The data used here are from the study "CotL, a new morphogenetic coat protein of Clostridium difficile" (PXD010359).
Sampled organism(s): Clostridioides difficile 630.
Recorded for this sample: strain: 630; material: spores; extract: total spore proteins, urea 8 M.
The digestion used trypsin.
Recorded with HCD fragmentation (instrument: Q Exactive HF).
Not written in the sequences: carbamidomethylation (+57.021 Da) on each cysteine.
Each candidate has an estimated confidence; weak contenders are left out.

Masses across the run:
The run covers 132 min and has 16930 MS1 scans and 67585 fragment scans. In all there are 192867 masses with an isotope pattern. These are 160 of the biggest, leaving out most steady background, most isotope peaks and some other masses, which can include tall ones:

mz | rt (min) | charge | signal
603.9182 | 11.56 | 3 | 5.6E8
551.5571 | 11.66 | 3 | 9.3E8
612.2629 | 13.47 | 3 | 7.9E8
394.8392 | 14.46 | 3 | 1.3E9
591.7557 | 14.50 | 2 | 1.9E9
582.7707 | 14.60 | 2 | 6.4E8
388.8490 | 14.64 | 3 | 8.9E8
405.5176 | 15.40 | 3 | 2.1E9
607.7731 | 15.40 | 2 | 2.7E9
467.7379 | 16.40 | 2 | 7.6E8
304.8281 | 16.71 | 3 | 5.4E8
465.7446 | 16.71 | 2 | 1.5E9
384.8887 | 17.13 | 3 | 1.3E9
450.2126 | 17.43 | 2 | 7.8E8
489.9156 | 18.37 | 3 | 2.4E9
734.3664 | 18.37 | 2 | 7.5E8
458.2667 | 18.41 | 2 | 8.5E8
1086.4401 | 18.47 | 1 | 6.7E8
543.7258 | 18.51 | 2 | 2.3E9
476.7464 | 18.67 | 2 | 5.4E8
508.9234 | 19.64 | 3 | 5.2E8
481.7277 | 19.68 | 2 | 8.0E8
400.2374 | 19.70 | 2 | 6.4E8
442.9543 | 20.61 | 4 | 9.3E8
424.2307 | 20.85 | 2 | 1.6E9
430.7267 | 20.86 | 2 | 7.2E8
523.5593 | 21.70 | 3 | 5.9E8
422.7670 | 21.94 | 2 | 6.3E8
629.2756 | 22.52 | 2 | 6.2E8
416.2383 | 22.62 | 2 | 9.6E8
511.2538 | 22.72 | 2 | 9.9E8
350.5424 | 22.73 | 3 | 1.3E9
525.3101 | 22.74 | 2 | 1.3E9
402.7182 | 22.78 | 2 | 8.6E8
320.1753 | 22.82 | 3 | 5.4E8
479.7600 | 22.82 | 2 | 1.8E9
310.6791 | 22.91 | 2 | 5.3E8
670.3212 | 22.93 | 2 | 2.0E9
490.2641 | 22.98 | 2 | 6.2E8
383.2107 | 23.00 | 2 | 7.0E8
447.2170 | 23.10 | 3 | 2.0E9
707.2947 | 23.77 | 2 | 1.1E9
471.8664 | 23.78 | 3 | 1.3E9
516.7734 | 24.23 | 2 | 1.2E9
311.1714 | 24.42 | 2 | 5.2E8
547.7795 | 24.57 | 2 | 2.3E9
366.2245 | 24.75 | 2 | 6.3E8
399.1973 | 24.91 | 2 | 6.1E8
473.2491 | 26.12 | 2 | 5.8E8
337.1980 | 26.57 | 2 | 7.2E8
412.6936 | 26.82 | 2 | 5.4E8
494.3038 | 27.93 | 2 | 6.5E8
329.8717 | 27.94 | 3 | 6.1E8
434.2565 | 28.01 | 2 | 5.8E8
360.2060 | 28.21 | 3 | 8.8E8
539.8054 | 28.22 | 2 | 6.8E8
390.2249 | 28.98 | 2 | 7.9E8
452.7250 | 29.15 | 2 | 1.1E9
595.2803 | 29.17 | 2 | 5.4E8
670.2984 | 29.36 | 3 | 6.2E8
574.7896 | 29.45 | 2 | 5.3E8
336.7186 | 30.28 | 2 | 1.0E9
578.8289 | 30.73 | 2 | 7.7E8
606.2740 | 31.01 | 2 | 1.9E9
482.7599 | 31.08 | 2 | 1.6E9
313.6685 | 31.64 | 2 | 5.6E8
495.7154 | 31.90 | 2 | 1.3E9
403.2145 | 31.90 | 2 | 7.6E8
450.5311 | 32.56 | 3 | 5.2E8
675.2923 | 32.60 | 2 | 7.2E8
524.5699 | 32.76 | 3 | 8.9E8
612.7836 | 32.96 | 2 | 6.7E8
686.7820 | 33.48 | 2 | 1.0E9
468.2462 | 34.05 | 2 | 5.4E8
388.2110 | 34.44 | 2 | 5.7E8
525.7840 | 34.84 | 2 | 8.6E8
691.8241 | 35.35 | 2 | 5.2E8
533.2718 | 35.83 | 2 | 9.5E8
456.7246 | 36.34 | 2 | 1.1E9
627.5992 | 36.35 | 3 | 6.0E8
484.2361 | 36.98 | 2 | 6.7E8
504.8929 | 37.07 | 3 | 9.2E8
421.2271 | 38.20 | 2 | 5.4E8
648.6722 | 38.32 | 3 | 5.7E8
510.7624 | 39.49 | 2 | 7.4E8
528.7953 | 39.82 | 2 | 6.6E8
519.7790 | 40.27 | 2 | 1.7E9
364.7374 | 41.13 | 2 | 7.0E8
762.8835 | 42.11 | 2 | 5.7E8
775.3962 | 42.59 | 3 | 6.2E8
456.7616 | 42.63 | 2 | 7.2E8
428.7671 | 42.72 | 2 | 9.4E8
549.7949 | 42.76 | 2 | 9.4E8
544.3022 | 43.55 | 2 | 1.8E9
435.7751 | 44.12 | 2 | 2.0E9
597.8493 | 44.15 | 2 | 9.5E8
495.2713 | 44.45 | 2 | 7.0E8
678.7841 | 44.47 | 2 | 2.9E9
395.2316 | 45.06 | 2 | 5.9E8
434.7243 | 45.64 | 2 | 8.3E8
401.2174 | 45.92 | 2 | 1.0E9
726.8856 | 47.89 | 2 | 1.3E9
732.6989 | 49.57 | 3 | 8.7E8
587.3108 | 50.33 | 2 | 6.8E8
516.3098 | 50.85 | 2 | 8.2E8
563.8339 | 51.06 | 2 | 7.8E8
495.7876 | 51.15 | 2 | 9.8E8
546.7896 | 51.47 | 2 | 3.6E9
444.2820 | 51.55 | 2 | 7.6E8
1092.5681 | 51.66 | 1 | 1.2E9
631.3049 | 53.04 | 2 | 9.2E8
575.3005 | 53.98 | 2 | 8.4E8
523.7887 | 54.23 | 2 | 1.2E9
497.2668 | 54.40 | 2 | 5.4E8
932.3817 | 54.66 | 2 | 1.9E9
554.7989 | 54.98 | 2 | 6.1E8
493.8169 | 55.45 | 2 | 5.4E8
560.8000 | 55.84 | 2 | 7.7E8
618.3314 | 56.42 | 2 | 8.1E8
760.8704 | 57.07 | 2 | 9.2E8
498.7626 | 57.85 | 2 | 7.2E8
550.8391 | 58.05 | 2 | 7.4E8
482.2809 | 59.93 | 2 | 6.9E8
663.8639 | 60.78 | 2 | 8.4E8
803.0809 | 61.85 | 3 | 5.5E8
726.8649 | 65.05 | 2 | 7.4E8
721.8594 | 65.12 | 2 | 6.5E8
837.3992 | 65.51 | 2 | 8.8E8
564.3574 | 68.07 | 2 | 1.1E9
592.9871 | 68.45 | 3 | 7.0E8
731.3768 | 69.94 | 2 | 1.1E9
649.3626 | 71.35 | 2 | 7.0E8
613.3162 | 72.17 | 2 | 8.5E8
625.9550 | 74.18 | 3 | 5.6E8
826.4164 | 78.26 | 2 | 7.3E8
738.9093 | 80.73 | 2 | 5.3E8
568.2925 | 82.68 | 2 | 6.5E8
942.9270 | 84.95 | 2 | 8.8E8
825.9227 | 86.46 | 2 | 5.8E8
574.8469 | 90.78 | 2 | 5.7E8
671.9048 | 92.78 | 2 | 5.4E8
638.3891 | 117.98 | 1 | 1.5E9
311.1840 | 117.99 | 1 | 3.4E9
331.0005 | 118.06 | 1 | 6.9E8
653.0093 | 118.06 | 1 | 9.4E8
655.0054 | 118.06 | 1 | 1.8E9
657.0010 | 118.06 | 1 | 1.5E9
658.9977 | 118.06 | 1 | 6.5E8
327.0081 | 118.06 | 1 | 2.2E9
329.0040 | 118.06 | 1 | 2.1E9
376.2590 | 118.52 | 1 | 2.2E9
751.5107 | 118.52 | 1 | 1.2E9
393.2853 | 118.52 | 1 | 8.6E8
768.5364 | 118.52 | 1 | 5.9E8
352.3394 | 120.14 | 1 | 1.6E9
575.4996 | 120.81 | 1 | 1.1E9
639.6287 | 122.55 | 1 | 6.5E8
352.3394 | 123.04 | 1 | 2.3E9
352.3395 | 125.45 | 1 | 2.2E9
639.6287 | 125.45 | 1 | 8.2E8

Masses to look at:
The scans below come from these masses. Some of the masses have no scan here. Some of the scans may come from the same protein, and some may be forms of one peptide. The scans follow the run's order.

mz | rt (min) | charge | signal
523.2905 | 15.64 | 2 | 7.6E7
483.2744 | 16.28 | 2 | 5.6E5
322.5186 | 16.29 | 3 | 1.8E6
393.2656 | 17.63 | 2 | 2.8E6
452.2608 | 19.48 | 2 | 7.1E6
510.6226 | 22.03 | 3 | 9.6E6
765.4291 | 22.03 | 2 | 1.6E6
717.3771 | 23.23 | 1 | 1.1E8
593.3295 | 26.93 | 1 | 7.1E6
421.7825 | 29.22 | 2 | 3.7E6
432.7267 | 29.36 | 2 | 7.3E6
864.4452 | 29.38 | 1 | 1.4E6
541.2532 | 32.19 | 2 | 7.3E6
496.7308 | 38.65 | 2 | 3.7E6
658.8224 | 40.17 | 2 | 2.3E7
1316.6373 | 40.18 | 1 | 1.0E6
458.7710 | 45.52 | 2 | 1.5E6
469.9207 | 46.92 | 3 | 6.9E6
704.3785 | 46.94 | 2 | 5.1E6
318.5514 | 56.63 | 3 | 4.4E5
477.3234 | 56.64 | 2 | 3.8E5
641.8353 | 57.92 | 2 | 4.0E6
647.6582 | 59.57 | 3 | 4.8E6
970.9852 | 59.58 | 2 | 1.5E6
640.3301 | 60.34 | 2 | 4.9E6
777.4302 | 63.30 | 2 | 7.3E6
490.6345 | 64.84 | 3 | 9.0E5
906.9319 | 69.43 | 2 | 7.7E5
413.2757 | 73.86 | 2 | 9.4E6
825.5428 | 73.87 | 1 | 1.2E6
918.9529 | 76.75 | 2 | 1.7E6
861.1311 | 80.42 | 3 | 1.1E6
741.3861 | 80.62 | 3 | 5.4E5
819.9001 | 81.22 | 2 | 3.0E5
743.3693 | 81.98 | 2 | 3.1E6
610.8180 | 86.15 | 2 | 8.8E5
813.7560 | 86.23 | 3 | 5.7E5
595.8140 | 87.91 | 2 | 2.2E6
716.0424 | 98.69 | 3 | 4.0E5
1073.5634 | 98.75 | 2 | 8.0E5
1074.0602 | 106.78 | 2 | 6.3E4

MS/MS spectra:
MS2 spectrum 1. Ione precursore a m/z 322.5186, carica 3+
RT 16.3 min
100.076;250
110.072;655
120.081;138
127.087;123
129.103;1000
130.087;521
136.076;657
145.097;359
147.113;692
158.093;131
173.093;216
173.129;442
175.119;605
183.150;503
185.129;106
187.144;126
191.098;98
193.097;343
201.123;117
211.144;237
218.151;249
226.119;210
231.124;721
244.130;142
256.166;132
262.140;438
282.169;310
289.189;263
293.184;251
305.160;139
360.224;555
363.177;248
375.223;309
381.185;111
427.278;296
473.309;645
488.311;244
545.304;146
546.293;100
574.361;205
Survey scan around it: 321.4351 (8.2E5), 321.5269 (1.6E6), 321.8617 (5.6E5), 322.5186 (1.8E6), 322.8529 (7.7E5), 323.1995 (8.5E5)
Putative peptide: DKHPIIDK 0.99
From: DNA polymerase I (polA, Q18AY7)
Identified fragments: 110.072 -> Imm-H, 129.103 -> y1-H2O, 130.087 -> y1-NH3, 147.113 -> y1, 191.098 -> b3 2+, 226.119 -> b2-H2O, 244.130 -> b2, 262.140 -> y2, 293.184 -> y5 2+, 363.177 -> b3-H2O, 375.223 -> y3, 381.185 -> b3, 488.311 -> y4

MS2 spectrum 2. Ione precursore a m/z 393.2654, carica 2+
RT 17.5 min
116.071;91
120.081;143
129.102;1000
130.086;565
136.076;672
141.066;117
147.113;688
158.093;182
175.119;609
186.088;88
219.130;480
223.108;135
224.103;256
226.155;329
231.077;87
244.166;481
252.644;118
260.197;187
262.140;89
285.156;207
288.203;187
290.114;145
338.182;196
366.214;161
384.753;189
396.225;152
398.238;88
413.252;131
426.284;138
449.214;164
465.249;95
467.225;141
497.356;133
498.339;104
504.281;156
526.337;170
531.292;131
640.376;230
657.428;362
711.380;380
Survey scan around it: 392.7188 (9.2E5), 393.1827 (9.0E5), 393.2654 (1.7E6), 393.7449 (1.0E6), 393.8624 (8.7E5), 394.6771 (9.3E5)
Putative peptide: KGQVILK 0.98
From: DNA polymerase I (polA, Q18AY7)
Identified fragments: 129.102 -> y1-H2O, 130.086 -> y1-NH3, 147.113 -> y1, 260.197 -> y2, 285.156 -> internal GQV, 384.753 -> precursor-NH3 2+, 396.225 -> b4-NH3, 398.238 -> internal GQVI, 413.252 -> b4, 498.339 -> a5, 526.337 -> b5, 657.428 -> y6

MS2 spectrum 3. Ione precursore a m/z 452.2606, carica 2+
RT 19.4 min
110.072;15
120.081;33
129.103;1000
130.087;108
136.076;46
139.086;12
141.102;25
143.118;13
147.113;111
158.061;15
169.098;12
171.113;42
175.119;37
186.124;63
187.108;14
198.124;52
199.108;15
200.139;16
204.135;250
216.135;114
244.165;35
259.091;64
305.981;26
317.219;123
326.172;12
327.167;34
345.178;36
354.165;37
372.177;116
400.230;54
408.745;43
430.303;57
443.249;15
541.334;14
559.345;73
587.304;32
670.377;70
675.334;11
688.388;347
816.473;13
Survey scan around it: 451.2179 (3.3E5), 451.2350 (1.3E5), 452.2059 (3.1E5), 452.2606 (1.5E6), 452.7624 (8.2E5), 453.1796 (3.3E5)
Putative peptide: SKEELLGK 0.99
From: DNA polymerase I (polA, Q18AY7)
Identified fragments: 129.103 -> y1-H2O, 130.087 -> y1-NH3, 143.118 -> internal LG-CO, 147.113 -> y1, 171.113 -> internal LG, 186.124 -> y2-H2O, 187.108 -> y2-NH3, 198.124 -> b2-H2O, 199.108 -> b2-NH3, 204.135 -> y2, 216.135 -> b2, 259.091 -> internal EE, 317.219 -> y3, 327.167 -> b3-H2O, 345.178 -> b3, 354.165 -> internal EEL-H2O, 372.177 -> internal EEL, 400.230 -> y7-NH3 2+, 408.745 -> y7 2+, 430.303 -> y4, 541.334 -> y5-H2O, 559.345 -> y5, 587.304 -> b5, 670.377 -> y6-H2O, 688.388 -> y6

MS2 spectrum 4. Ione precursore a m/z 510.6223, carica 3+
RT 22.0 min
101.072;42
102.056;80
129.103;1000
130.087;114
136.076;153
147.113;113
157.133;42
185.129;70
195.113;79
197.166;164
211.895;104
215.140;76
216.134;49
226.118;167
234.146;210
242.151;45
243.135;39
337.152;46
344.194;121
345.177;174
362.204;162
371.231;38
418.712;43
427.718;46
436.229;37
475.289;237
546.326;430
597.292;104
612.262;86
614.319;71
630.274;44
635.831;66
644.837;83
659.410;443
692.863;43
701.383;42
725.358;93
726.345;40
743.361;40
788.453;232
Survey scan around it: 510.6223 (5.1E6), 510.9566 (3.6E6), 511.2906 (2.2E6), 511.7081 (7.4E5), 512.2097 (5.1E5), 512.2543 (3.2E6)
Putative peptide: KIEENKEIAIQSK 0.99
From: DNA polymerase I (polA, Q18AY7)
Identified fragments: 101.072 -> Imm-Q, 102.056 -> Imm-E, 129.103 -> y1-H2O, 130.087 -> y1-NH3, 147.113 -> y1, 157.133 -> internal IA-CO, 185.129 -> internal IA, 215.140 -> internal IE-CO, 216.134 -> y2-H2O, 234.146 -> y2, 242.151 -> internal IQ, 243.135 -> internal IE, 344.194 -> y3-H2O, 345.177 -> y3-NH3, 362.204 -> y3, 371.231 -> b3, 427.718 -> b7-NH3 2+, 436.229 -> b7 2+, 475.289 -> y4, 546.326 -> y5, 597.292 -> b5-NH3, 614.319 -> b5, 635.831 -> y11-H2O 2+, 644.837 -> y11 2+, 659.410 -> y6, 701.383 -> y12 2+, 788.453 -> y7

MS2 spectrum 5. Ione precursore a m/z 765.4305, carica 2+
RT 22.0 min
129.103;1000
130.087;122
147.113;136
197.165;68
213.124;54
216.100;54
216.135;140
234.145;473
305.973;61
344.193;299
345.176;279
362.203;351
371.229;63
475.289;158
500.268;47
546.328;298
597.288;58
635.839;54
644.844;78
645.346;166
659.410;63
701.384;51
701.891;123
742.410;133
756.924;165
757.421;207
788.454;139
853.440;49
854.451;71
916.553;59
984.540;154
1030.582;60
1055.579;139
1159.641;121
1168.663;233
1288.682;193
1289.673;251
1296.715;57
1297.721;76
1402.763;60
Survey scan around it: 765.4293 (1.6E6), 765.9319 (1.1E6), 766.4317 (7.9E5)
The same neutral mass as scan 4, in a different charge state and at about the same time. Recurring here: scan 4's y2, y3, y4, y5, y6, y7, y11 2+ and y12 2+.
Putative peptide: KIEENKEIAIQSK 0.99
From: DNA polymerase I (polA, Q18AY7)
Identified fragments: 129.103 -> y1-H2O, 130.087 -> y1-NH3, 147.113 -> y1, 216.100 -> internal QS, 216.135 -> y2-H2O, 234.145 -> y2, 344.193 -> y3-H2O, 345.176 -> y3-NH3, 362.203 -> y3, 371.229 -> b3, 475.289 -> y4, 500.268 -> b4, 546.328 -> y5, 597.288 -> b5-NH3, 635.839 -> y11-H2O 2+, 644.844 -> y11 2+, 659.410 -> y6, 701.384 -> y12 2+, 742.410 -> b6, 756.924 -> precursor-NH3 2+, 757.421 -> precursor-NH3 2+ iso1, 788.454 -> y7, 853.440 -> b7-H2O, 916.553 -> y8, 984.540 -> b8, 1030.582 -> y9, 1055.579 -> b9, 1159.641 -> y10, 1168.663 -> b10, 1288.682 -> y11, 1296.715 -> b11, 1297.721 -> b11 iso1

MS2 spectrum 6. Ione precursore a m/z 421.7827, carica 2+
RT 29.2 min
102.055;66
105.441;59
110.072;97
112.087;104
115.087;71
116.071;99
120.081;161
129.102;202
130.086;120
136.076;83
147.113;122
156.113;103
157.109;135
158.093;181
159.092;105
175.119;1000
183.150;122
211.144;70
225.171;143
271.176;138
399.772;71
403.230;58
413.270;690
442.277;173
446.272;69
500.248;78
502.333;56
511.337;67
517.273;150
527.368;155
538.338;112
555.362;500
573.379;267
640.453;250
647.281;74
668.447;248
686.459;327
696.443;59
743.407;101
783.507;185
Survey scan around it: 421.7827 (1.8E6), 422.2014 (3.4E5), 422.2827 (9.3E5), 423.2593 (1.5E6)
Putative peptide: RLATIIR 0.99
From: DNA polymerase I (polA, Q18AY7)
Identified fragments: 112.087 -> Imm-R-NH3, 157.109 -> y1-H2O, 158.093 -> y1-NH3, 175.119 -> y1, 271.176 -> y2-NH3, 413.270 -> precursor-NH3 2+, 442.277 -> b4, 502.333 -> y4, 527.368 -> a5, 538.338 -> b5-NH3, 555.362 -> b5, 573.379 -> y5, 640.453 -> a6, 668.447 -> b6, 686.459 -> y6

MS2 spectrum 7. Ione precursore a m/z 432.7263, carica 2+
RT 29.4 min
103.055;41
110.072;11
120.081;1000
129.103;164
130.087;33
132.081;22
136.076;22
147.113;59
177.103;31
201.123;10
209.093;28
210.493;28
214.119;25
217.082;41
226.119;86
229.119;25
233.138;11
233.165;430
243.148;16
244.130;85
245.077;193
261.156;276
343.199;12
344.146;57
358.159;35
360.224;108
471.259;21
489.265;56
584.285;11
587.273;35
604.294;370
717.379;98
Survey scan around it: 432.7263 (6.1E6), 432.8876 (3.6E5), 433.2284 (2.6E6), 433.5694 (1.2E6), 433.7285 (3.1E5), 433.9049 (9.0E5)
Putative peptide: FIDEVNK 0.99
From: DNA polymerase I (polA, Q18AY7)
Identified fragments: 120.081 -> Imm-F, 129.103 -> y1-H2O, 130.087 -> y1-NH3, 147.113 -> y1, 201.123 -> internal ID-CO, 214.119 -> internal VN, 217.082 -> internal DE-CO, 229.119 -> internal ID, 233.165 -> a2, 243.148 -> b2-H2O, 244.130 -> y2-NH3, 245.077 -> internal DE, 261.156 -> b2, 343.199 -> y3-NH3, 344.146 -> internal DEV, 358.159 -> internal IDE, 360.224 -> y3, 471.259 -> y4-H2O, 489.265 -> y4, 587.273 -> y5-NH3, 604.294 -> b5, 717.379 -> y6

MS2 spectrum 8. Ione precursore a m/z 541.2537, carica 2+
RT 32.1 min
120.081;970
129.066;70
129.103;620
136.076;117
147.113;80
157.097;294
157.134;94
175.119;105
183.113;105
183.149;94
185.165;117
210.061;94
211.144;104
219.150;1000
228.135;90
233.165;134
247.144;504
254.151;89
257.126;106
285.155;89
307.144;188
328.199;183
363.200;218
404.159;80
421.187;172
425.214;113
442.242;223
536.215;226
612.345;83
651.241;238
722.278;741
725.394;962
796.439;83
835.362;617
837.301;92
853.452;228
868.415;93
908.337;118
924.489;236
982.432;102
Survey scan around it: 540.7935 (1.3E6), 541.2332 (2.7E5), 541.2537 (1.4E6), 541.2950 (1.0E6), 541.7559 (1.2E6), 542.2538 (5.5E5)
Putative peptide: VFIADDNCK 0.99
From: DNA polymerase I (polA, Q18AY7)
Identified fragments: 120.081 -> Imm-F, 129.103 -> y1-H2O, 147.113 -> y1, 219.150 -> a2, 247.144 -> b2, 307.144 -> y2, 404.159 -> y3-NH3, 421.187 -> y3, 536.215 -> y4, 651.241 -> y5, 722.278 -> y6, 835.362 -> y7, 982.432 -> y8

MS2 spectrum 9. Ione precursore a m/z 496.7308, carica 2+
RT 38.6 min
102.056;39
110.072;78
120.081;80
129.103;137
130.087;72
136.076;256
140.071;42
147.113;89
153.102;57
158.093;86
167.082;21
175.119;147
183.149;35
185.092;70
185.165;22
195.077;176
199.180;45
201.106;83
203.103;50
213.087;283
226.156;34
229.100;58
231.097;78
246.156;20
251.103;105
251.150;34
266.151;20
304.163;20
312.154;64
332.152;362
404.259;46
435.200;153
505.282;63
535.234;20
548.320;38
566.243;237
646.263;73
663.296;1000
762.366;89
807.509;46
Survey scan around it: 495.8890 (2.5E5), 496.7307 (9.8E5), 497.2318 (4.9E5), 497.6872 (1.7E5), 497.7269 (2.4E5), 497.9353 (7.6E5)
Putative peptide: ETVPMMER 0.99
From: DNA polymerase I (polA, Q18AY7)
Identified fragments: 102.056 -> a1, 158.093 -> y1-NH3, 175.119 -> y1, 201.106 -> internal PM-CO, 203.103 -> a2, 213.087 -> b2-H2O, 229.100 -> internal PM, 231.097 -> b2, 304.163 -> y2, 312.154 -> b3-H2O, 332.152 -> y5 2+, 435.200 -> y3, 566.243 -> y4, 646.263 -> y5-NH3, 663.296 -> y5, 762.366 -> y6

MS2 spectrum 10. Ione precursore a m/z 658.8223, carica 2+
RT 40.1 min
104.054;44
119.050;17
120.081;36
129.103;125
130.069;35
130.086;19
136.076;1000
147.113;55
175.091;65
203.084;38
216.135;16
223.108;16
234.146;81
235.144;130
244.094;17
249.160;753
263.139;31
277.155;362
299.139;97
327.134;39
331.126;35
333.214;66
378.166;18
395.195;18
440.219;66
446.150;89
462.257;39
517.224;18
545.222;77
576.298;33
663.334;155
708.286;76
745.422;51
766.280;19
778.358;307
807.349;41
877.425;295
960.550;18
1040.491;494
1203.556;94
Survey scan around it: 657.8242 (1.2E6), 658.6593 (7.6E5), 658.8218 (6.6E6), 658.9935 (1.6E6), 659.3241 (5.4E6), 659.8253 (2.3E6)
Putative peptide: IYYVDSNEVSK 0.99
From: DNA polymerase I (polA, Q18AY7)
Identified fragments: 129.103 -> y1-H2O, 130.086 -> y1-NH3, 136.076 -> Imm-Y, 147.113 -> y1, 216.135 -> y2-H2O, 234.146 -> y2, 235.144 -> internal YV-CO, 244.094 -> internal NE, 249.160 -> a2, 263.139 -> internal YV, 277.155 -> b2, 299.139 -> internal YY-CO, 327.134 -> internal YY, 331.126 -> internal SNE, 333.214 -> y3, 378.166 -> internal YVD, 440.219 -> b3, 446.150 -> internal DSNE, 462.257 -> y4, 576.298 -> y5, 663.334 -> y6, 778.358 -> y7, 877.425 -> y8, 1040.491 -> y9, 1203.556 -> y10

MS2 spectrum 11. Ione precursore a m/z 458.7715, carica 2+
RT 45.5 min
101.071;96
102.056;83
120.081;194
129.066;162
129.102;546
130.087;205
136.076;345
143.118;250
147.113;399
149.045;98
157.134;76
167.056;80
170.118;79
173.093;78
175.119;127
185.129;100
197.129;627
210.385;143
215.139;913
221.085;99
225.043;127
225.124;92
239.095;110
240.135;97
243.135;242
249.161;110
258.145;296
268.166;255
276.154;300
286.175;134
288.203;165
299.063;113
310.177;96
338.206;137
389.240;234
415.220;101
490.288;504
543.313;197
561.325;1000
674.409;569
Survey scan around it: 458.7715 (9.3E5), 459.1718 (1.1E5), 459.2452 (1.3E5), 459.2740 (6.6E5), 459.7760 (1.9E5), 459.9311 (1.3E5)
Putative peptide: EIIATLEK 0.99
From: DNA polymerase I (polA, Q18AY7)
Identified fragments: 102.056 -> a1, 129.102 -> y1-H2O, 130.087 -> y1-NH3, 147.113 -> y1, 157.134 -> internal IA-CO, 173.093 -> internal AT, 185.129 -> internal IA, 215.139 -> a2, 225.124 -> b2-H2O, 243.135 -> b2, 258.145 -> y2-H2O, 268.166 -> internal IAT-H2O, 276.154 -> y2, 286.175 -> internal IAT, 338.206 -> b3-H2O, 389.240 -> y3, 415.220 -> internal ATLE, 490.288 -> y4, 543.313 -> y5-H2O, 561.325 -> y5, 674.409 -> y6

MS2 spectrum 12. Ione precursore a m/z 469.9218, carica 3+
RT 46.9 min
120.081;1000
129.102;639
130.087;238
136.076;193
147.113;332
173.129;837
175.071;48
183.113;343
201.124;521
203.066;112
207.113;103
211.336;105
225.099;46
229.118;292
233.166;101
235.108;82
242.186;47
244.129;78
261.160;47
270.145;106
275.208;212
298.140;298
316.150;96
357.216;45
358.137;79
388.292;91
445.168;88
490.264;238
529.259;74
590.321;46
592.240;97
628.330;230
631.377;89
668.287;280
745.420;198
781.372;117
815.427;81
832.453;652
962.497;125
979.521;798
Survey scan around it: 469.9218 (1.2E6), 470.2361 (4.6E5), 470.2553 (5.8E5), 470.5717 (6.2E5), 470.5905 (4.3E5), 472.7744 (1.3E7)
Putative peptide: LDSIFSNNEIKK 0.99
From: DNA polymerase I (polA, Q18AY7)
Identified fragments: 120.081 -> Imm-F, 129.102 -> y1-H2O, 130.087 -> y1-NH3, 147.113 -> y1, 175.071 -> internal DS-CO, 201.124 -> a2, 203.066 -> internal DS, 207.113 -> internal FS-CO, 229.118 -> b2, 233.166 -> internal IF-CO, 235.108 -> internal FS, 242.186 -> internal IK, 261.160 -> internal IF, 275.208 -> y2, 298.140 -> b3-H2O, 316.150 -> b3, 358.137 -> internal NNE, 388.292 -> y3, 445.168 -> internal SNNE, 490.264 -> y8 2+, 590.321 -> y10 2+, 631.377 -> y5, 745.420 -> y6, 815.427 -> y7-NH3, 832.453 -> y7, 962.497 -> y8-NH3, 979.521 -> y8

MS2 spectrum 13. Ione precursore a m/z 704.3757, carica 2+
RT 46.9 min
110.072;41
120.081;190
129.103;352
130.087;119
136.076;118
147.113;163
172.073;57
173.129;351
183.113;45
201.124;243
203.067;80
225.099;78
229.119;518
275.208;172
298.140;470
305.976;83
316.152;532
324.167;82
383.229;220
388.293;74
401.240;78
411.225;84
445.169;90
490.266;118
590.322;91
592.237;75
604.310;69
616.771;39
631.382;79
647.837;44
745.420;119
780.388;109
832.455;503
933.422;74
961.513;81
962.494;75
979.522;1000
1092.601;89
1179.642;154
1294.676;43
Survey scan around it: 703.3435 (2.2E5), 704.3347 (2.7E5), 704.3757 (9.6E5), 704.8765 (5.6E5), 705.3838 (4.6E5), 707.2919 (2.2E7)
Same neutral mass as scan 12, at another charge and at about the same time. Recurring here: scan 12's y2, y3, y5, y6, y7, y8, y8 2+ and y10 2+.
Putative peptide: LDSIFSNNEIKK 0.99
From: DNA polymerase I (polA, Q18AY7)
Identified fragments: 120.081 -> Imm-F, 129.103 -> y1-H2O, 130.087 -> y1-NH3, 147.113 -> y1, 201.124 -> a2, 203.067 -> internal DS, 229.119 -> b2, 275.208 -> y2, 298.140 -> b3-H2O, 316.152 -> b3, 388.293 -> y3, 411.225 -> b4-H2O, 445.169 -> internal SNNE, 490.266 -> y8 2+, 590.322 -> y10 2+, 631.382 -> y5, 647.837 -> y11 2+, 745.420 -> y6, 832.455 -> y7, 961.513 -> y8-H2O, 962.494 -> y8-NH3, 979.522 -> y8, 1092.601 -> y9, 1179.642 -> y10, 1294.676 -> y11

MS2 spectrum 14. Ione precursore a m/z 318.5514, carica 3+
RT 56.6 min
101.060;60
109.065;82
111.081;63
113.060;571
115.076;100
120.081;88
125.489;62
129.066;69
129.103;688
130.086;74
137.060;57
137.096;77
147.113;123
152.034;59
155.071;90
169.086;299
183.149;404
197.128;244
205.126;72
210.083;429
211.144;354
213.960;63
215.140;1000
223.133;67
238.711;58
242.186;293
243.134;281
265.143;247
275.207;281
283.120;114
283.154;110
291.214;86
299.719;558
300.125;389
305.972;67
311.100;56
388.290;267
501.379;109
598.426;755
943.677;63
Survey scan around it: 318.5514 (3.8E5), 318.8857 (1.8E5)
Putative peptide: LELPIIKK 0.98
From: DNA polymerase I (polA, Q18AY7)
Identified fragments: 129.103 -> y1-H2O, 130.086 -> y1-NH3, 147.113 -> y1, 215.140 -> a2, 243.134 -> b2, 275.207 -> y2, 299.719 -> y5 2+, 388.290 -> y3, 501.379 -> y4, 598.426 -> y5

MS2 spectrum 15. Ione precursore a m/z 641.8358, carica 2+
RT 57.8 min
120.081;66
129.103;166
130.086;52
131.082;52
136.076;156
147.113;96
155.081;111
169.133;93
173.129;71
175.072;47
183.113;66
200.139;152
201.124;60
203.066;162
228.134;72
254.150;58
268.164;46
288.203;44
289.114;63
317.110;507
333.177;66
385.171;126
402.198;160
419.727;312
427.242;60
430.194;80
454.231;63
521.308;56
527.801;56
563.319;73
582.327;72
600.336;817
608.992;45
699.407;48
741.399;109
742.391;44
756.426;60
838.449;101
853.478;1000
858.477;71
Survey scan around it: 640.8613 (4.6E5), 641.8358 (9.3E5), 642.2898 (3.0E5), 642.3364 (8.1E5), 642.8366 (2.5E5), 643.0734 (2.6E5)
Putative peptide: SDNIPGVPGIGEK 0.99
From: DNA polymerase I (polA, Q18AY7)
Identified fragments: 129.103 -> y1-H2O, 130.086 -> y1-NH3, 147.113 -> y1, 155.081 -> internal PG, 175.072 -> a2, 200.139 -> internal NI-CO, 203.066 -> b2, 228.134 -> internal NI, 254.150 -> internal PGV, 268.164 -> internal IPG, 289.114 -> a3, 317.110 -> b3, 333.177 -> y3, 402.198 -> a4, 427.242 -> y9 2+, 430.194 -> b4, 454.231 -> internal PGIGE, 521.308 -> internal PGVPGI, 582.327 -> y6-H2O, 600.336 -> y6, 699.407 -> y7, 756.426 -> y8, 853.478 -> y9

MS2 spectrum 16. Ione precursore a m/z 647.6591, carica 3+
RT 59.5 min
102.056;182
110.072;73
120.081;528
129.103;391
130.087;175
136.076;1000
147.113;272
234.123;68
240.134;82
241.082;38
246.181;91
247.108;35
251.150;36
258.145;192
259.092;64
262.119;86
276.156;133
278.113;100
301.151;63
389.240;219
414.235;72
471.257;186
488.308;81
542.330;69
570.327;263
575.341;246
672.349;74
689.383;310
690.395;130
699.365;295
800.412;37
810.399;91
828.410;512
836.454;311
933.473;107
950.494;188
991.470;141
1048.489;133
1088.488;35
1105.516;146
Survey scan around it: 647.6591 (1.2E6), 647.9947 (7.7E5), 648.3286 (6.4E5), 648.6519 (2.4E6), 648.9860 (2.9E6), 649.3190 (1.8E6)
Putative peptide: KGVGEVEEYNFNSVIEK 0.99
From: DNA polymerase I (polA, Q18AY7)
Identified fragments: 102.056 -> Imm-E, 120.081 -> Imm-F, 129.103 -> y1-H2O, 130.087 -> y1-NH3, 136.076 -> Imm-Y, 147.113 -> y1, 234.123 -> internal NF-CO, 241.082 -> internal EE-H2O, 258.145 -> y2-H2O, 259.092 -> internal EE, 262.119 -> internal NF, 276.156 -> y2, 278.113 -> internal YN, 301.151 -> internal NSV, 389.240 -> y3, 414.235 -> internal NSVI, 471.257 -> b5, 488.308 -> y4, 542.330 -> a6, 570.327 -> b6, 575.341 -> y5, 689.383 -> y6, 699.365 -> b7, 800.412 -> a8, 810.399 -> b8-H2O, 828.410 -> b8, 836.454 -> y7, 933.473 -> y8-NH3, 950.494 -> y8, 991.470 -> b9, 1088.488 -> b10-NH3, 1105.516 -> b10

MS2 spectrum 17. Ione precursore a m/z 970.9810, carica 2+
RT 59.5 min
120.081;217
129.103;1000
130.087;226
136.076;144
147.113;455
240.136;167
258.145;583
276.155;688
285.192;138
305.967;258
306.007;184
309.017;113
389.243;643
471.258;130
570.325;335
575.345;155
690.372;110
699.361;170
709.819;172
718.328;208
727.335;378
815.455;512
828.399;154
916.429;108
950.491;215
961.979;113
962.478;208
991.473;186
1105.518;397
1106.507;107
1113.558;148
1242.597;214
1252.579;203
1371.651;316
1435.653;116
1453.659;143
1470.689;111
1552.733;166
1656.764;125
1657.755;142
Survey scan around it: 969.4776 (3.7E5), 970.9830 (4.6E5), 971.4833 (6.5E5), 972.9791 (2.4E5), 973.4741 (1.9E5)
The same neutral mass as scan 16, in a different charge state and at about the same time. Shared peaks include scan 16's b8, b9, b10, y1, y2, y3, y5 and y8.
Putative peptide: KGVGEVEEYNFNSVIEK 0.99
From: DNA polymerase I (polA, Q18AY7)
Identified fragments: 120.081 -> Imm-F, 129.103 -> y1-H2O, 130.087 -> y1-NH3, 136.076 -> Imm-Y, 147.113 -> y1, 258.145 -> y2-H2O, 276.155 -> y2, 285.192 -> b3, 389.243 -> y3, 471.258 -> b5, 570.325 -> b6, 575.345 -> y5, 699.361 -> b7, 718.328 -> b13-H2O 2+, 727.335 -> b13 2+, 828.399 -> b8, 950.491 -> y8, 961.979 -> precursor-H2O 2+, 962.478 -> precursor-NH3 2+, 991.473 -> b9, 1105.518 -> b10, 1113.558 -> y9, 1242.597 -> y10, 1252.579 -> b11, 1371.651 -> y11, 1435.653 -> b13-H2O, 1453.659 -> b13, 1470.689 -> y12, 1552.733 -> b14, 1656.764 -> y14, 1657.755 -> y14 iso1

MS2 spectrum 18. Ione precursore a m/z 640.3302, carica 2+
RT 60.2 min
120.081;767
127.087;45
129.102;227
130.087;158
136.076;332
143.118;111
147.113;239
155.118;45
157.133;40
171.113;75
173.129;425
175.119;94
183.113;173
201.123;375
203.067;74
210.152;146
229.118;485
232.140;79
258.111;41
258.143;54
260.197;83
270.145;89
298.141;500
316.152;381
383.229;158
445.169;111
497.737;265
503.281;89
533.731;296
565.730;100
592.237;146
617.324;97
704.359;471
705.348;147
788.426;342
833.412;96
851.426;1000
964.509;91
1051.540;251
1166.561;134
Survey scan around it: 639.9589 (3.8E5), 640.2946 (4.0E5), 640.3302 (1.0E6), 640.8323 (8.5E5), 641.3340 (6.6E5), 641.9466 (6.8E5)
Relative to scan 13, this peptide measures about 128.09 Da lighter. The peaks in common include that scan's b2, b3 and y1. Shifted by that mass: that scan's y3 to 260.197 (y2 here), y5 to 503.281 (y4 here), y6 to 617.324 (y5 here), y7 to 704.359 (y6 here), y8 to 851.426 (y7 here).
Putative peptide: LDSIFSNNEIK 0.99
From: DNA polymerase I (polA, Q18AY7)
Identified fragments: 120.081 -> Imm-F, 129.102 -> y1-H2O, 130.087 -> y1-NH3, 147.113 -> y1, 201.123 -> a2, 203.067 -> internal DS, 229.118 -> b2, 260.197 -> y2, 298.141 -> b3-H2O, 316.152 -> b3, 445.169 -> internal SNNE, 503.281 -> y4, 617.324 -> y5, 704.359 -> y6, 833.412 -> y7-H2O, 851.426 -> y7, 964.509 -> y8, 1051.540 -> y9, 1166.561 -> y10

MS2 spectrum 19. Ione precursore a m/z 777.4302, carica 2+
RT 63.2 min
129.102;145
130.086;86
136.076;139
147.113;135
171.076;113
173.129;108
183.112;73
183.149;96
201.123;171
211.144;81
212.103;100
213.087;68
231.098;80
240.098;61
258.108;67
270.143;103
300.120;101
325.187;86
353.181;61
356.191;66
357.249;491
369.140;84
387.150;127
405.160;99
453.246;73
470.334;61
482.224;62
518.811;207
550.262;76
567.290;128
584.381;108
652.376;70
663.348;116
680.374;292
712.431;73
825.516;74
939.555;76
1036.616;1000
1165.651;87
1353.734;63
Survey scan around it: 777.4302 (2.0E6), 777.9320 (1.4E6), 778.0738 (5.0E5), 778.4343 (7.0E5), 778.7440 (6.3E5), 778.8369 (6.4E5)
Putative peptide: ISSTEPNLQNIPIK 0.99
From: DNA polymerase I (polA, Q18AY7)
Identified fragments: 129.102 -> y1-H2O, 130.086 -> y1-NH3, 147.113 -> y1, 173.129 -> a2, 183.112 -> b2-H2O, 183.149 -> internal IP-CO, 201.123 -> b2, 211.144 -> internal IP, 212.103 -> internal PN, 213.087 -> internal TE-H2O, 231.098 -> internal TE, 270.143 -> b3-H2O, 325.187 -> internal PNL, 356.191 -> internal NLQ, 357.249 -> y3, 405.160 -> internal SSTE, 453.246 -> internal PNLQ, 470.334 -> y4, 518.811 -> y9 2+, 567.290 -> internal PNLQN, 584.381 -> y5, 680.374 -> internal PNLQNI, 712.431 -> y6, 825.516 -> y7, 939.555 -> y8, 1036.616 -> y9, 1165.651 -> y10, 1353.734 -> y12

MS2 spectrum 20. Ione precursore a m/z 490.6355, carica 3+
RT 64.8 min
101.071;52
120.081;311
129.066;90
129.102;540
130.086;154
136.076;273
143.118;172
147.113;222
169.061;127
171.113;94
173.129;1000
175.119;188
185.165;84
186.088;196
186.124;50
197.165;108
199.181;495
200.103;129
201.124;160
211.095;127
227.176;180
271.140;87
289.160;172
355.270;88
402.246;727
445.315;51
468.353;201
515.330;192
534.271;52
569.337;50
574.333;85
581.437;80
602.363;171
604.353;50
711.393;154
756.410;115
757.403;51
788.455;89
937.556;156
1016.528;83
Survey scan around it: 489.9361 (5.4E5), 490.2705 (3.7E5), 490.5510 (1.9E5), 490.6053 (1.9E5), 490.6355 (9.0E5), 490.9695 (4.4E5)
Putative peptide: KLIIIDGNSIINR with an M+1 precursor 0.99
From: DNA polymerase I (polA, Q18AY7)
Identified fragments: 175.119 -> y1, 289.160 -> y2, 355.270 -> b3, 402.246 -> y3, 468.353 -> b4, 515.330 -> y4, 581.437 -> b5, 602.363 -> y5

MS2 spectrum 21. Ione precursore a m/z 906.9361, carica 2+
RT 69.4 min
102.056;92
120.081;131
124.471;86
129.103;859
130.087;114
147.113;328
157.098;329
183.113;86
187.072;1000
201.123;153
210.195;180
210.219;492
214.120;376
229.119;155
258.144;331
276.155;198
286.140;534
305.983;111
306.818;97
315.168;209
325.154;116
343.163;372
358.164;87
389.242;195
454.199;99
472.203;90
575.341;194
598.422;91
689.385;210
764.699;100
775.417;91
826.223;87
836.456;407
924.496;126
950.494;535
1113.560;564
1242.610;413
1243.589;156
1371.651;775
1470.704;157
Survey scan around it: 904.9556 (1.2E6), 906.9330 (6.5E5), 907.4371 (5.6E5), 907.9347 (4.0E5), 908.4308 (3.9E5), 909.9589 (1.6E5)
Against scan 17, the neutral mass is about 128.09 Da lighter. Recurring here: that scan's y2, y3, y5, y8, y9, y10, y11 and y12. Moved by the same mass: scan 17's b3 to 157.098 (b2 here), b5 to 343.163 (b4 here).
Putative peptide: GVGEVEEYNFNSVIEK 0.99
From: DNA polymerase I (polA, Q18AY7)
Identified fragments: 102.056 -> Imm-E, 120.081 -> Imm-F, 129.103 -> a2, 130.087 -> y1-NH3, 147.113 -> y1, 157.098 -> b2, 187.072 -> internal GE, 201.123 -> internal EV-CO, 214.120 -> b3, 229.119 -> internal EV, 258.144 -> y2-H2O, 276.155 -> y2, 286.140 -> internal VGE, 315.168 -> a4, 325.154 -> b4-H2O, 343.163 -> b4, 358.164 -> internal EVE, 389.242 -> y3, 575.341 -> y5, 689.385 -> y6, 836.456 -> y7, 950.494 -> y8, 1113.560 -> y9, 1242.610 -> y10, 1371.651 -> y11, 1470.704 -> y12

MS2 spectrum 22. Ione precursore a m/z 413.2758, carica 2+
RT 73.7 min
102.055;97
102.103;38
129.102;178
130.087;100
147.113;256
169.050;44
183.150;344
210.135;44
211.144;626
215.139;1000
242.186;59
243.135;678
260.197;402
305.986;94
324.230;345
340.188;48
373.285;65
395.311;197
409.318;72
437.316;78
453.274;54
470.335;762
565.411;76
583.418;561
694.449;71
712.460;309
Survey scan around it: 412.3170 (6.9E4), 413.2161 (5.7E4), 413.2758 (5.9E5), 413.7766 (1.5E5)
Compared with scan 14, this peptide measures about 128.10 Da lighter. Shared peaks include scan 14's b2 and y1. Moved by the same mass: scan 14's y3 to 260.197 (y2 here), y4 to 373.285 (y3 here), y5 to 470.335 (y4 here).
Putative peptide: LELPIIK 0.99
From: DNA polymerase I (polA, Q18AY7)
Identified fragments: 102.055 -> Imm-E, 129.102 -> y1-H2O, 130.087 -> y1-NH3, 147.113 -> y1, 183.150 -> internal LP-CO, 211.144 -> internal LP, 215.139 -> a2, 242.186 -> y2-H2O, 243.135 -> b2, 260.197 -> y2, 324.230 -> internal LPI, 340.188 -> internal ELP, 373.285 -> y3, 437.316 -> internal LPII, 453.274 -> b4, 470.335 -> y4, 583.418 -> y5, 694.449 -> y6-H2O, 712.460 -> y6

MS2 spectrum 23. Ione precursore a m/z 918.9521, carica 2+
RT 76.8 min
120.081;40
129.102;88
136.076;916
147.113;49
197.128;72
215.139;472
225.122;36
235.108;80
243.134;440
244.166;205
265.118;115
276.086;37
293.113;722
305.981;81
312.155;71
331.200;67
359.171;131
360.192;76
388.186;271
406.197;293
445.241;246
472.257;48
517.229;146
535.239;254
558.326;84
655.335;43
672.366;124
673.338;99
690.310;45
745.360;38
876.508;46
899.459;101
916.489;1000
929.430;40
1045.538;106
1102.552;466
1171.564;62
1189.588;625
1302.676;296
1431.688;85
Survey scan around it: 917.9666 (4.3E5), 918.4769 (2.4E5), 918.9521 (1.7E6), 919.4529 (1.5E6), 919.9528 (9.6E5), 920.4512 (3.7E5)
Putative peptide: EIYELSGEPFNINSPK 0.99
From: DNA polymerase I (polA, Q18AY7)
Identified fragments: 120.081 -> Imm-F, 129.102 -> y1-H2O, 136.076 -> Imm-Y, 147.113 -> y1, 215.139 -> a2, 225.122 -> b2-H2O, 243.134 -> b2, 244.166 -> y2, 265.118 -> internal YE-CO, 293.113 -> internal YE, 331.200 -> y3, 359.171 -> internal PFN, 388.186 -> b3-H2O, 406.197 -> b3, 445.241 -> y4, 472.257 -> internal PFNI, 517.229 -> b4-H2O, 535.239 -> b4, 558.326 -> y5, 655.335 -> y6-NH3, 672.366 -> y6, 899.459 -> y8-NH3, 916.489 -> y8, 1045.538 -> y9, 1102.552 -> y10, 1171.564 -> y11-H2O, 1189.588 -> y11, 1302.676 -> y12

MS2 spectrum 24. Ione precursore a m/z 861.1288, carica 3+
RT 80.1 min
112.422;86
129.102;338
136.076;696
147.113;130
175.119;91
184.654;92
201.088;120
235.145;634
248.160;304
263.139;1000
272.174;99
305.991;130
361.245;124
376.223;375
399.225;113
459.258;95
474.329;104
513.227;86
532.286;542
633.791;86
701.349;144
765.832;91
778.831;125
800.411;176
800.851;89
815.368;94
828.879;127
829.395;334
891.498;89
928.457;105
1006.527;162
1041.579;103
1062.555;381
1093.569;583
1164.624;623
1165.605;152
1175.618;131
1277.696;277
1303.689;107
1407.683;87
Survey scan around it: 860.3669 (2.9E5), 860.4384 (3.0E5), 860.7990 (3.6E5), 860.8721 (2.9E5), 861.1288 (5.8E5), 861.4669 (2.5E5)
Putative peptide: VYIVTGDKDAIQLASDNTTTLITK with an M+1 precursor 0.99
From: DNA polymerase I (polA, Q18AY7)
Identified fragments: 129.102 -> y1-H2O, 136.076 -> Imm-Y, 147.113 -> y1, 235.145 -> a2, 248.160 -> y2, 263.139 -> b2, 361.245 -> y3, 376.223 -> b3, 474.329 -> y4, 1006.527 -> y9, 1062.555 -> b10, 1093.569 -> y10, 1164.624 -> y11, 1175.618 -> b11, 1277.696 -> y12, 1303.689 -> b12

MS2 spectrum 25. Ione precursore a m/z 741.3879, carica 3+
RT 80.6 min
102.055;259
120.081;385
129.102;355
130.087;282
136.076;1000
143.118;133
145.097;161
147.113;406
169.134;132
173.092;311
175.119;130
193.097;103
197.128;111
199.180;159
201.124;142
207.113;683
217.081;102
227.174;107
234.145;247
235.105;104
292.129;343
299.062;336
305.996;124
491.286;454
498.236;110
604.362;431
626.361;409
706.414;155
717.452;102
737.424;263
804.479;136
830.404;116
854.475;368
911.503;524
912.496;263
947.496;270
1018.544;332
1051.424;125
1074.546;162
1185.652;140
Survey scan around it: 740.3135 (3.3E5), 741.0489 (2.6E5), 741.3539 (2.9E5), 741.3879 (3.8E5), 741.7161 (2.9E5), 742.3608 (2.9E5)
Putative peptide: INRLEIDGYEADDIIGTVSK with an M+1 precursor 0.99
From: DNA polymerase I (polA, Q18AY7)
Identified fragments: 102.055 -> Imm-E, 129.102 -> y1-H2O, 130.087 -> y1-NH3, 136.076 -> Imm-Y, 147.113 -> y1, 199.180 -> internal II-CO, 201.124 -> internal TV, 227.174 -> internal II, 234.145 -> y2, 491.286 -> y5, 604.362 -> y6, 626.361 -> b5, 717.452 -> y7, 854.475 -> b7, 911.503 -> b8, 947.496 -> y9, 1018.544 -> y10, 1074.546 -> b9

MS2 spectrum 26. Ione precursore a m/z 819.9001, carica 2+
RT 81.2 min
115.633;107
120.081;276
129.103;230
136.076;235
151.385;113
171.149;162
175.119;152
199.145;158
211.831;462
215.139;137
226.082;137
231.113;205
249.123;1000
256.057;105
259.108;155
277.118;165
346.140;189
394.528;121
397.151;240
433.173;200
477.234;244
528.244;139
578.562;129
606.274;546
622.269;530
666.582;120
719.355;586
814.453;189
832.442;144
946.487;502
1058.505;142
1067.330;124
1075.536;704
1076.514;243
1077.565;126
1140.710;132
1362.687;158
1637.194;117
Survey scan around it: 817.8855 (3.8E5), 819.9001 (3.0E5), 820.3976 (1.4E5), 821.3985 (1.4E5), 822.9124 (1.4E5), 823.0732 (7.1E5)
Putative peptide: EFSSIENLIENTDK 0.50 or EFSSIENLLENTDK 0.50
The I/L forms fit the peaks equally well.
From: DNA polymerase I (polA, Q18AY7)
Identified fragments for the leading candidate: 120.081 -> Imm-F, 129.103 -> y1-H2O, 249.123 -> a2, 259.108 -> b2-H2O, 277.118 -> b2, 346.140 -> b3-H2O, 433.173 -> b4-H2O, 477.234 -> y4, 606.274 -> y5, 719.355 -> y6, 832.442 -> y7, 946.487 -> y8, 1058.505 -> y9-NH3, 1075.536 -> y9, 1362.687 -> y12

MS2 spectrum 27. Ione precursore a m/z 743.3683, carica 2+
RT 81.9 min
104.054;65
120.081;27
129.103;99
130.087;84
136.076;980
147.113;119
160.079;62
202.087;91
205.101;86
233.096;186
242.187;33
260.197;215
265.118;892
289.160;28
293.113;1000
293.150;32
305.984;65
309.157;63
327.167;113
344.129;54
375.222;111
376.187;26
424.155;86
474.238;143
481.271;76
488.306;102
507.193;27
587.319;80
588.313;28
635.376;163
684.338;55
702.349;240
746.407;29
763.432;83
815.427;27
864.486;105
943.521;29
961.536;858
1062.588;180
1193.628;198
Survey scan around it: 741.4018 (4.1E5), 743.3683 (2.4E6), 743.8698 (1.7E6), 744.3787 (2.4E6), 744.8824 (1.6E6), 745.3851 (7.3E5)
Putative peptide: YEMTPTQFIDLK 0.99
From: DNA polymerase I (polA, Q18AY7)
Identified fragments: 104.054 -> Imm-M, 120.081 -> Imm-F, 129.103 -> y1-H2O, 130.087 -> y1-NH3, 136.076 -> Imm-Y, 147.113 -> y1, 205.101 -> internal MT-CO, 233.096 -> internal MT, 242.187 -> y2-H2O, 260.197 -> y2, 265.118 -> a2, 293.113 -> b2, 309.157 -> internal PTQ-H2O, 327.167 -> internal PTQ, 375.222 -> y3, 376.187 -> internal FID, 424.155 -> b3, 474.238 -> internal PTQF, 481.271 -> y8 2+, 488.306 -> y4, 507.193 -> b4-H2O, 587.319 -> internal PTQFI, 588.313 -> y10-H2O 2+, 635.376 -> y5, 702.349 -> internal PTQFID, 746.407 -> y6-NH3, 763.432 -> y6, 864.486 -> y7, 943.521 -> y8-H2O, 961.536 -> y8, 1062.588 -> y9, 1193.628 -> y10

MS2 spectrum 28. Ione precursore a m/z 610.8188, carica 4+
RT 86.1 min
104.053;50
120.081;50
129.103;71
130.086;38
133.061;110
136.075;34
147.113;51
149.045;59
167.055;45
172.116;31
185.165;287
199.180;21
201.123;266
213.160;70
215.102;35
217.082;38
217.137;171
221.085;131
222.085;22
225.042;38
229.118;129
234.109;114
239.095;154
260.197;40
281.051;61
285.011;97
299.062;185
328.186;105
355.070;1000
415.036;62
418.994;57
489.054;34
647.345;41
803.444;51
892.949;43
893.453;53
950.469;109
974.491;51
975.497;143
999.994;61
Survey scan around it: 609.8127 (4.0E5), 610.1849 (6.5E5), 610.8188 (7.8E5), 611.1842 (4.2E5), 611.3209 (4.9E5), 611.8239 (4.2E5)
Putative peptide: LVDLVDSDDTEHVEEKIEILK with an M+1 precursor 0.90
From: DNA polymerase I (polA, Q18AY7)
Identified fragments: 129.103 -> y1-H2O, 130.086 -> y1-NH3, 147.113 -> y1, 185.165 -> a2, 213.160 -> b2, 260.197 -> y2, 328.186 -> b3, 892.949 -> y15 2+, 893.453 -> y15 2+ iso1, 950.469 -> y16 2+, 999.994 -> y17 2+

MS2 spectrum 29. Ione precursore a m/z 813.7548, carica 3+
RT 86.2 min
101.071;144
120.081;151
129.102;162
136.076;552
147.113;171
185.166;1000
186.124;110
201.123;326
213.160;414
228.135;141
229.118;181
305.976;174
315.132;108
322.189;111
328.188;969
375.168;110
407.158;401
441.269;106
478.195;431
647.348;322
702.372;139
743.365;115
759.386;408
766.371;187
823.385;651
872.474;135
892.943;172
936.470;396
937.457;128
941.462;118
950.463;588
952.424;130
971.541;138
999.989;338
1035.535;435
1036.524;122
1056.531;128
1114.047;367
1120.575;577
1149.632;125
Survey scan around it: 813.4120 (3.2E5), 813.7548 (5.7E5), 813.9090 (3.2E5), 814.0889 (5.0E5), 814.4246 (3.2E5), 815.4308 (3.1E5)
Putative peptide: LVDLVDSDDTEHVEEKIEILK 0.90
From: DNA polymerase I (polA, Q18AY7)
Identified fragments: 129.102 -> y1-H2O, 147.113 -> y1, 185.166 -> a2, 213.160 -> b2, 328.188 -> b3, 441.269 -> b4, 892.943 -> y15 2+, 941.462 -> y16-H2O 2+, 950.463 -> y16 2+, 999.989 -> y17 2+, 1056.531 -> y18 2+, 1114.047 -> y19 2+
Looks chimeric with: YDQAIVIGPMIM[Oxidation]MK [z=2] - 478.195 -> b4, 823.385 -> y7, 936.470 -> y8, 1035.535 -> y9

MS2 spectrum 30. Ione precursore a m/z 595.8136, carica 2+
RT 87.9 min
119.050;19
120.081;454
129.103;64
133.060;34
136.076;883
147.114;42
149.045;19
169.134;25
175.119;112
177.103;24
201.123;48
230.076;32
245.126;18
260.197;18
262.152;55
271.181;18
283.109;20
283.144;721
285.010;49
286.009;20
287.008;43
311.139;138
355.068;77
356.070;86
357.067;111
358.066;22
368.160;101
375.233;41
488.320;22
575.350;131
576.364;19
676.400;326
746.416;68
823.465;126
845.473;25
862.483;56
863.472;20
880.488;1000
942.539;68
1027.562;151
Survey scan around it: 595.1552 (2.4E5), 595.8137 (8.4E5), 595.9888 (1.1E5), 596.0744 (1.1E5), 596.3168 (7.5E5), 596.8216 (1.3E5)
Putative peptide: YFGFTSLLSR 0.99
From: DNA polymerase I (polA, Q18AY7)
Identified fragments: 120.081 -> Imm-F, 136.076 -> Imm-Y, 175.119 -> y1, 201.123 -> internal SL, 245.126 -> y2-NH3, 262.152 -> y2, 283.144 -> a2, 311.139 -> b2, 368.160 -> b3, 375.233 -> y3, 488.320 -> y4, 575.350 -> y5, 676.400 -> y6, 823.465 -> y7, 862.483 -> y8-H2O, 880.488 -> y8, 1027.562 -> y9

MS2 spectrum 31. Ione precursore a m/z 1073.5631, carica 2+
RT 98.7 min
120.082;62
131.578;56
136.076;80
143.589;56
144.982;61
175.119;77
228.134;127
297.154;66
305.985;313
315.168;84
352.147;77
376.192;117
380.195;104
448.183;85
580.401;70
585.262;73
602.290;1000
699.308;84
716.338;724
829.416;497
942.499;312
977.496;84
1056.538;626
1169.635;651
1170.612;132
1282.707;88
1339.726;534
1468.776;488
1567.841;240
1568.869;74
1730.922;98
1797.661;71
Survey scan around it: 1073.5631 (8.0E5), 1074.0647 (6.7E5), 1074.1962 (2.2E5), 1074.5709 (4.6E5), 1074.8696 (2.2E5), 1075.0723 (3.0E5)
Putative peptide: LNSTYVEGLLNIINPESNR 0.99
From: DNA polymerase I (polA, Q18AY7)
Identified fragments: 136.076 -> Imm-Y, 175.119 -> y1, 228.134 -> b2, 297.154 -> b3-H2O, 315.168 -> b3, 376.192 -> y3, 585.262 -> y5-NH3, 602.290 -> y5, 699.308 -> y6-NH3, 716.338 -> y6, 829.416 -> y7, 942.499 -> y8, 977.496 -> b9, 1056.538 -> y9, 1169.635 -> y10, 1282.707 -> y11, 1339.726 -> y12, 1468.776 -> y13, 1567.841 -> y14, 1730.922 -> y15

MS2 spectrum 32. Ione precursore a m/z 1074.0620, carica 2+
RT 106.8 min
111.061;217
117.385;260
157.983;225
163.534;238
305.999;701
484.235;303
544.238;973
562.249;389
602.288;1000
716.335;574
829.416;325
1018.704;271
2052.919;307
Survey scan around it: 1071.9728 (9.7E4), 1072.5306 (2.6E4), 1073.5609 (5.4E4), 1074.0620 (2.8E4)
Putative peptide: LNSTYVEGLLNIINPESNR with an M+1 precursor 0.55
From: DNA polymerase I (polA, Q18AY7), if the peptide is right
Identified fragments: 562.249 -> b5-NH3, 602.288 -> y5, 716.335 -> y6, 829.416 -> y7

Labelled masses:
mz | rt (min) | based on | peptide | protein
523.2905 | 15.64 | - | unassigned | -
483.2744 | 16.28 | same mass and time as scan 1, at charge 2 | DKHPIIDK | polA
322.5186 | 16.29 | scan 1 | DKHPIIDK | polA
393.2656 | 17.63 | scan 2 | KGQVILK | polA
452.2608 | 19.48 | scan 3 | SKEELLGK | polA
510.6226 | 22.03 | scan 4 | KIEENKEIAIQSK | polA
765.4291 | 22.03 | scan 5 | KIEENKEIAIQSK | polA
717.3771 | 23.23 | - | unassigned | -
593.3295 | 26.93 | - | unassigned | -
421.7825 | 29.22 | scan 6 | RLATIIR | polA
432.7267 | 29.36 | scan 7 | FIDEVNK | polA
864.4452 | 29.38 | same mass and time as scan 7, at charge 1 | FIDEVNK | polA
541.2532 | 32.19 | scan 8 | VFIADDNCK | polA
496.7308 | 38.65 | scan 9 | ETVPMMER | polA
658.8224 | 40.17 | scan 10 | IYYVDSNEVSK | polA
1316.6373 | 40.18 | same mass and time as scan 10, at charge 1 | IYYVDSNEVSK | polA
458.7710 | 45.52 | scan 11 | EIIATLEK | polA
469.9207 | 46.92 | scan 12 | LDSIFSNNEIKK | polA
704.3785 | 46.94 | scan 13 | LDSIFSNNEIKK | polA
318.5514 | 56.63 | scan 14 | LELPIIKK | polA
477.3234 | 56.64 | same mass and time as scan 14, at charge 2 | LELPIIKK | polA
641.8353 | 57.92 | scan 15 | SDNIPGVPGIGEK | polA
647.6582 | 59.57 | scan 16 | KGVGEVEEYNFNSVIEK | polA
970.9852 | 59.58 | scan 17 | KGVGEVEEYNFNSVIEK | polA
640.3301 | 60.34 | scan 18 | LDSIFSNNEIK | polA
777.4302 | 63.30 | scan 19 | ISSTEPNLQNIPIK | polA
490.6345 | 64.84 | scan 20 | KLIIIDGNSIINR with an M+1 precursor | polA
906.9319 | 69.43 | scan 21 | GVGEVEEYNFNSVIEK | polA
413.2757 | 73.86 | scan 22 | LELPIIK | polA
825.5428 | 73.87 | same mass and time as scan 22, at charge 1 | LELPIIK | polA
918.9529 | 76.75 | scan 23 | EIYELSGEPFNINSPK | polA
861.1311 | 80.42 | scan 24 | VYIVTGDKDAIQLASDNTTTLITK with an M+1 precursor | polA
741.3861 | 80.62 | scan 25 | INRLEIDGYEADDIIGTVSK with an M+1 precursor | polA
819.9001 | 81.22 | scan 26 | EFSSIENLIENTDK (I or L uncertain) | polA
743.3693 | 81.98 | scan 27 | YEMTPTQFIDLK | polA
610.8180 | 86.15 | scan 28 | LVDLVDSDDTEHVEEKIEILK with an M+1 precursor | polA
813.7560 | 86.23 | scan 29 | LVDLVDSDDTEHVEEKIEILK | polA
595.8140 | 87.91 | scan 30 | YFGFTSLLSR | polA
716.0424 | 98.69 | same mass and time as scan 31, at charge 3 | LNSTYVEGLLNIINPESNR | polA
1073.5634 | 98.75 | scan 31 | LNSTYVEGLLNIINPESNR | polA
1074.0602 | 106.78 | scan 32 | LNSTYVEGLLNIINPESNR with an M+1 precursor (uncertain) | polA, if the peptide is right

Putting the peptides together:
- Scans 1, 2, 3, 4, 5, 6, 7, 8, 9, 10, 11, 12, 13, 14, 15, 16, 17, 18, 19, 20, 21, 22, 23, 24, 25, 26, 27, 28, 29, 30 and 31: 27 peptides of DNA polymerase I (polA, Q18AY7). These scans cover residues 4-16, 100-119, 128-180, 187-199, 207-220, 228-247, 274-304, 311-324, 349-371, 428-435, 463-470, 516-539, 549-556, 573-580, 590-608, 623-636 and 646-654 of its 882 residues. Scan 32 may belong here too.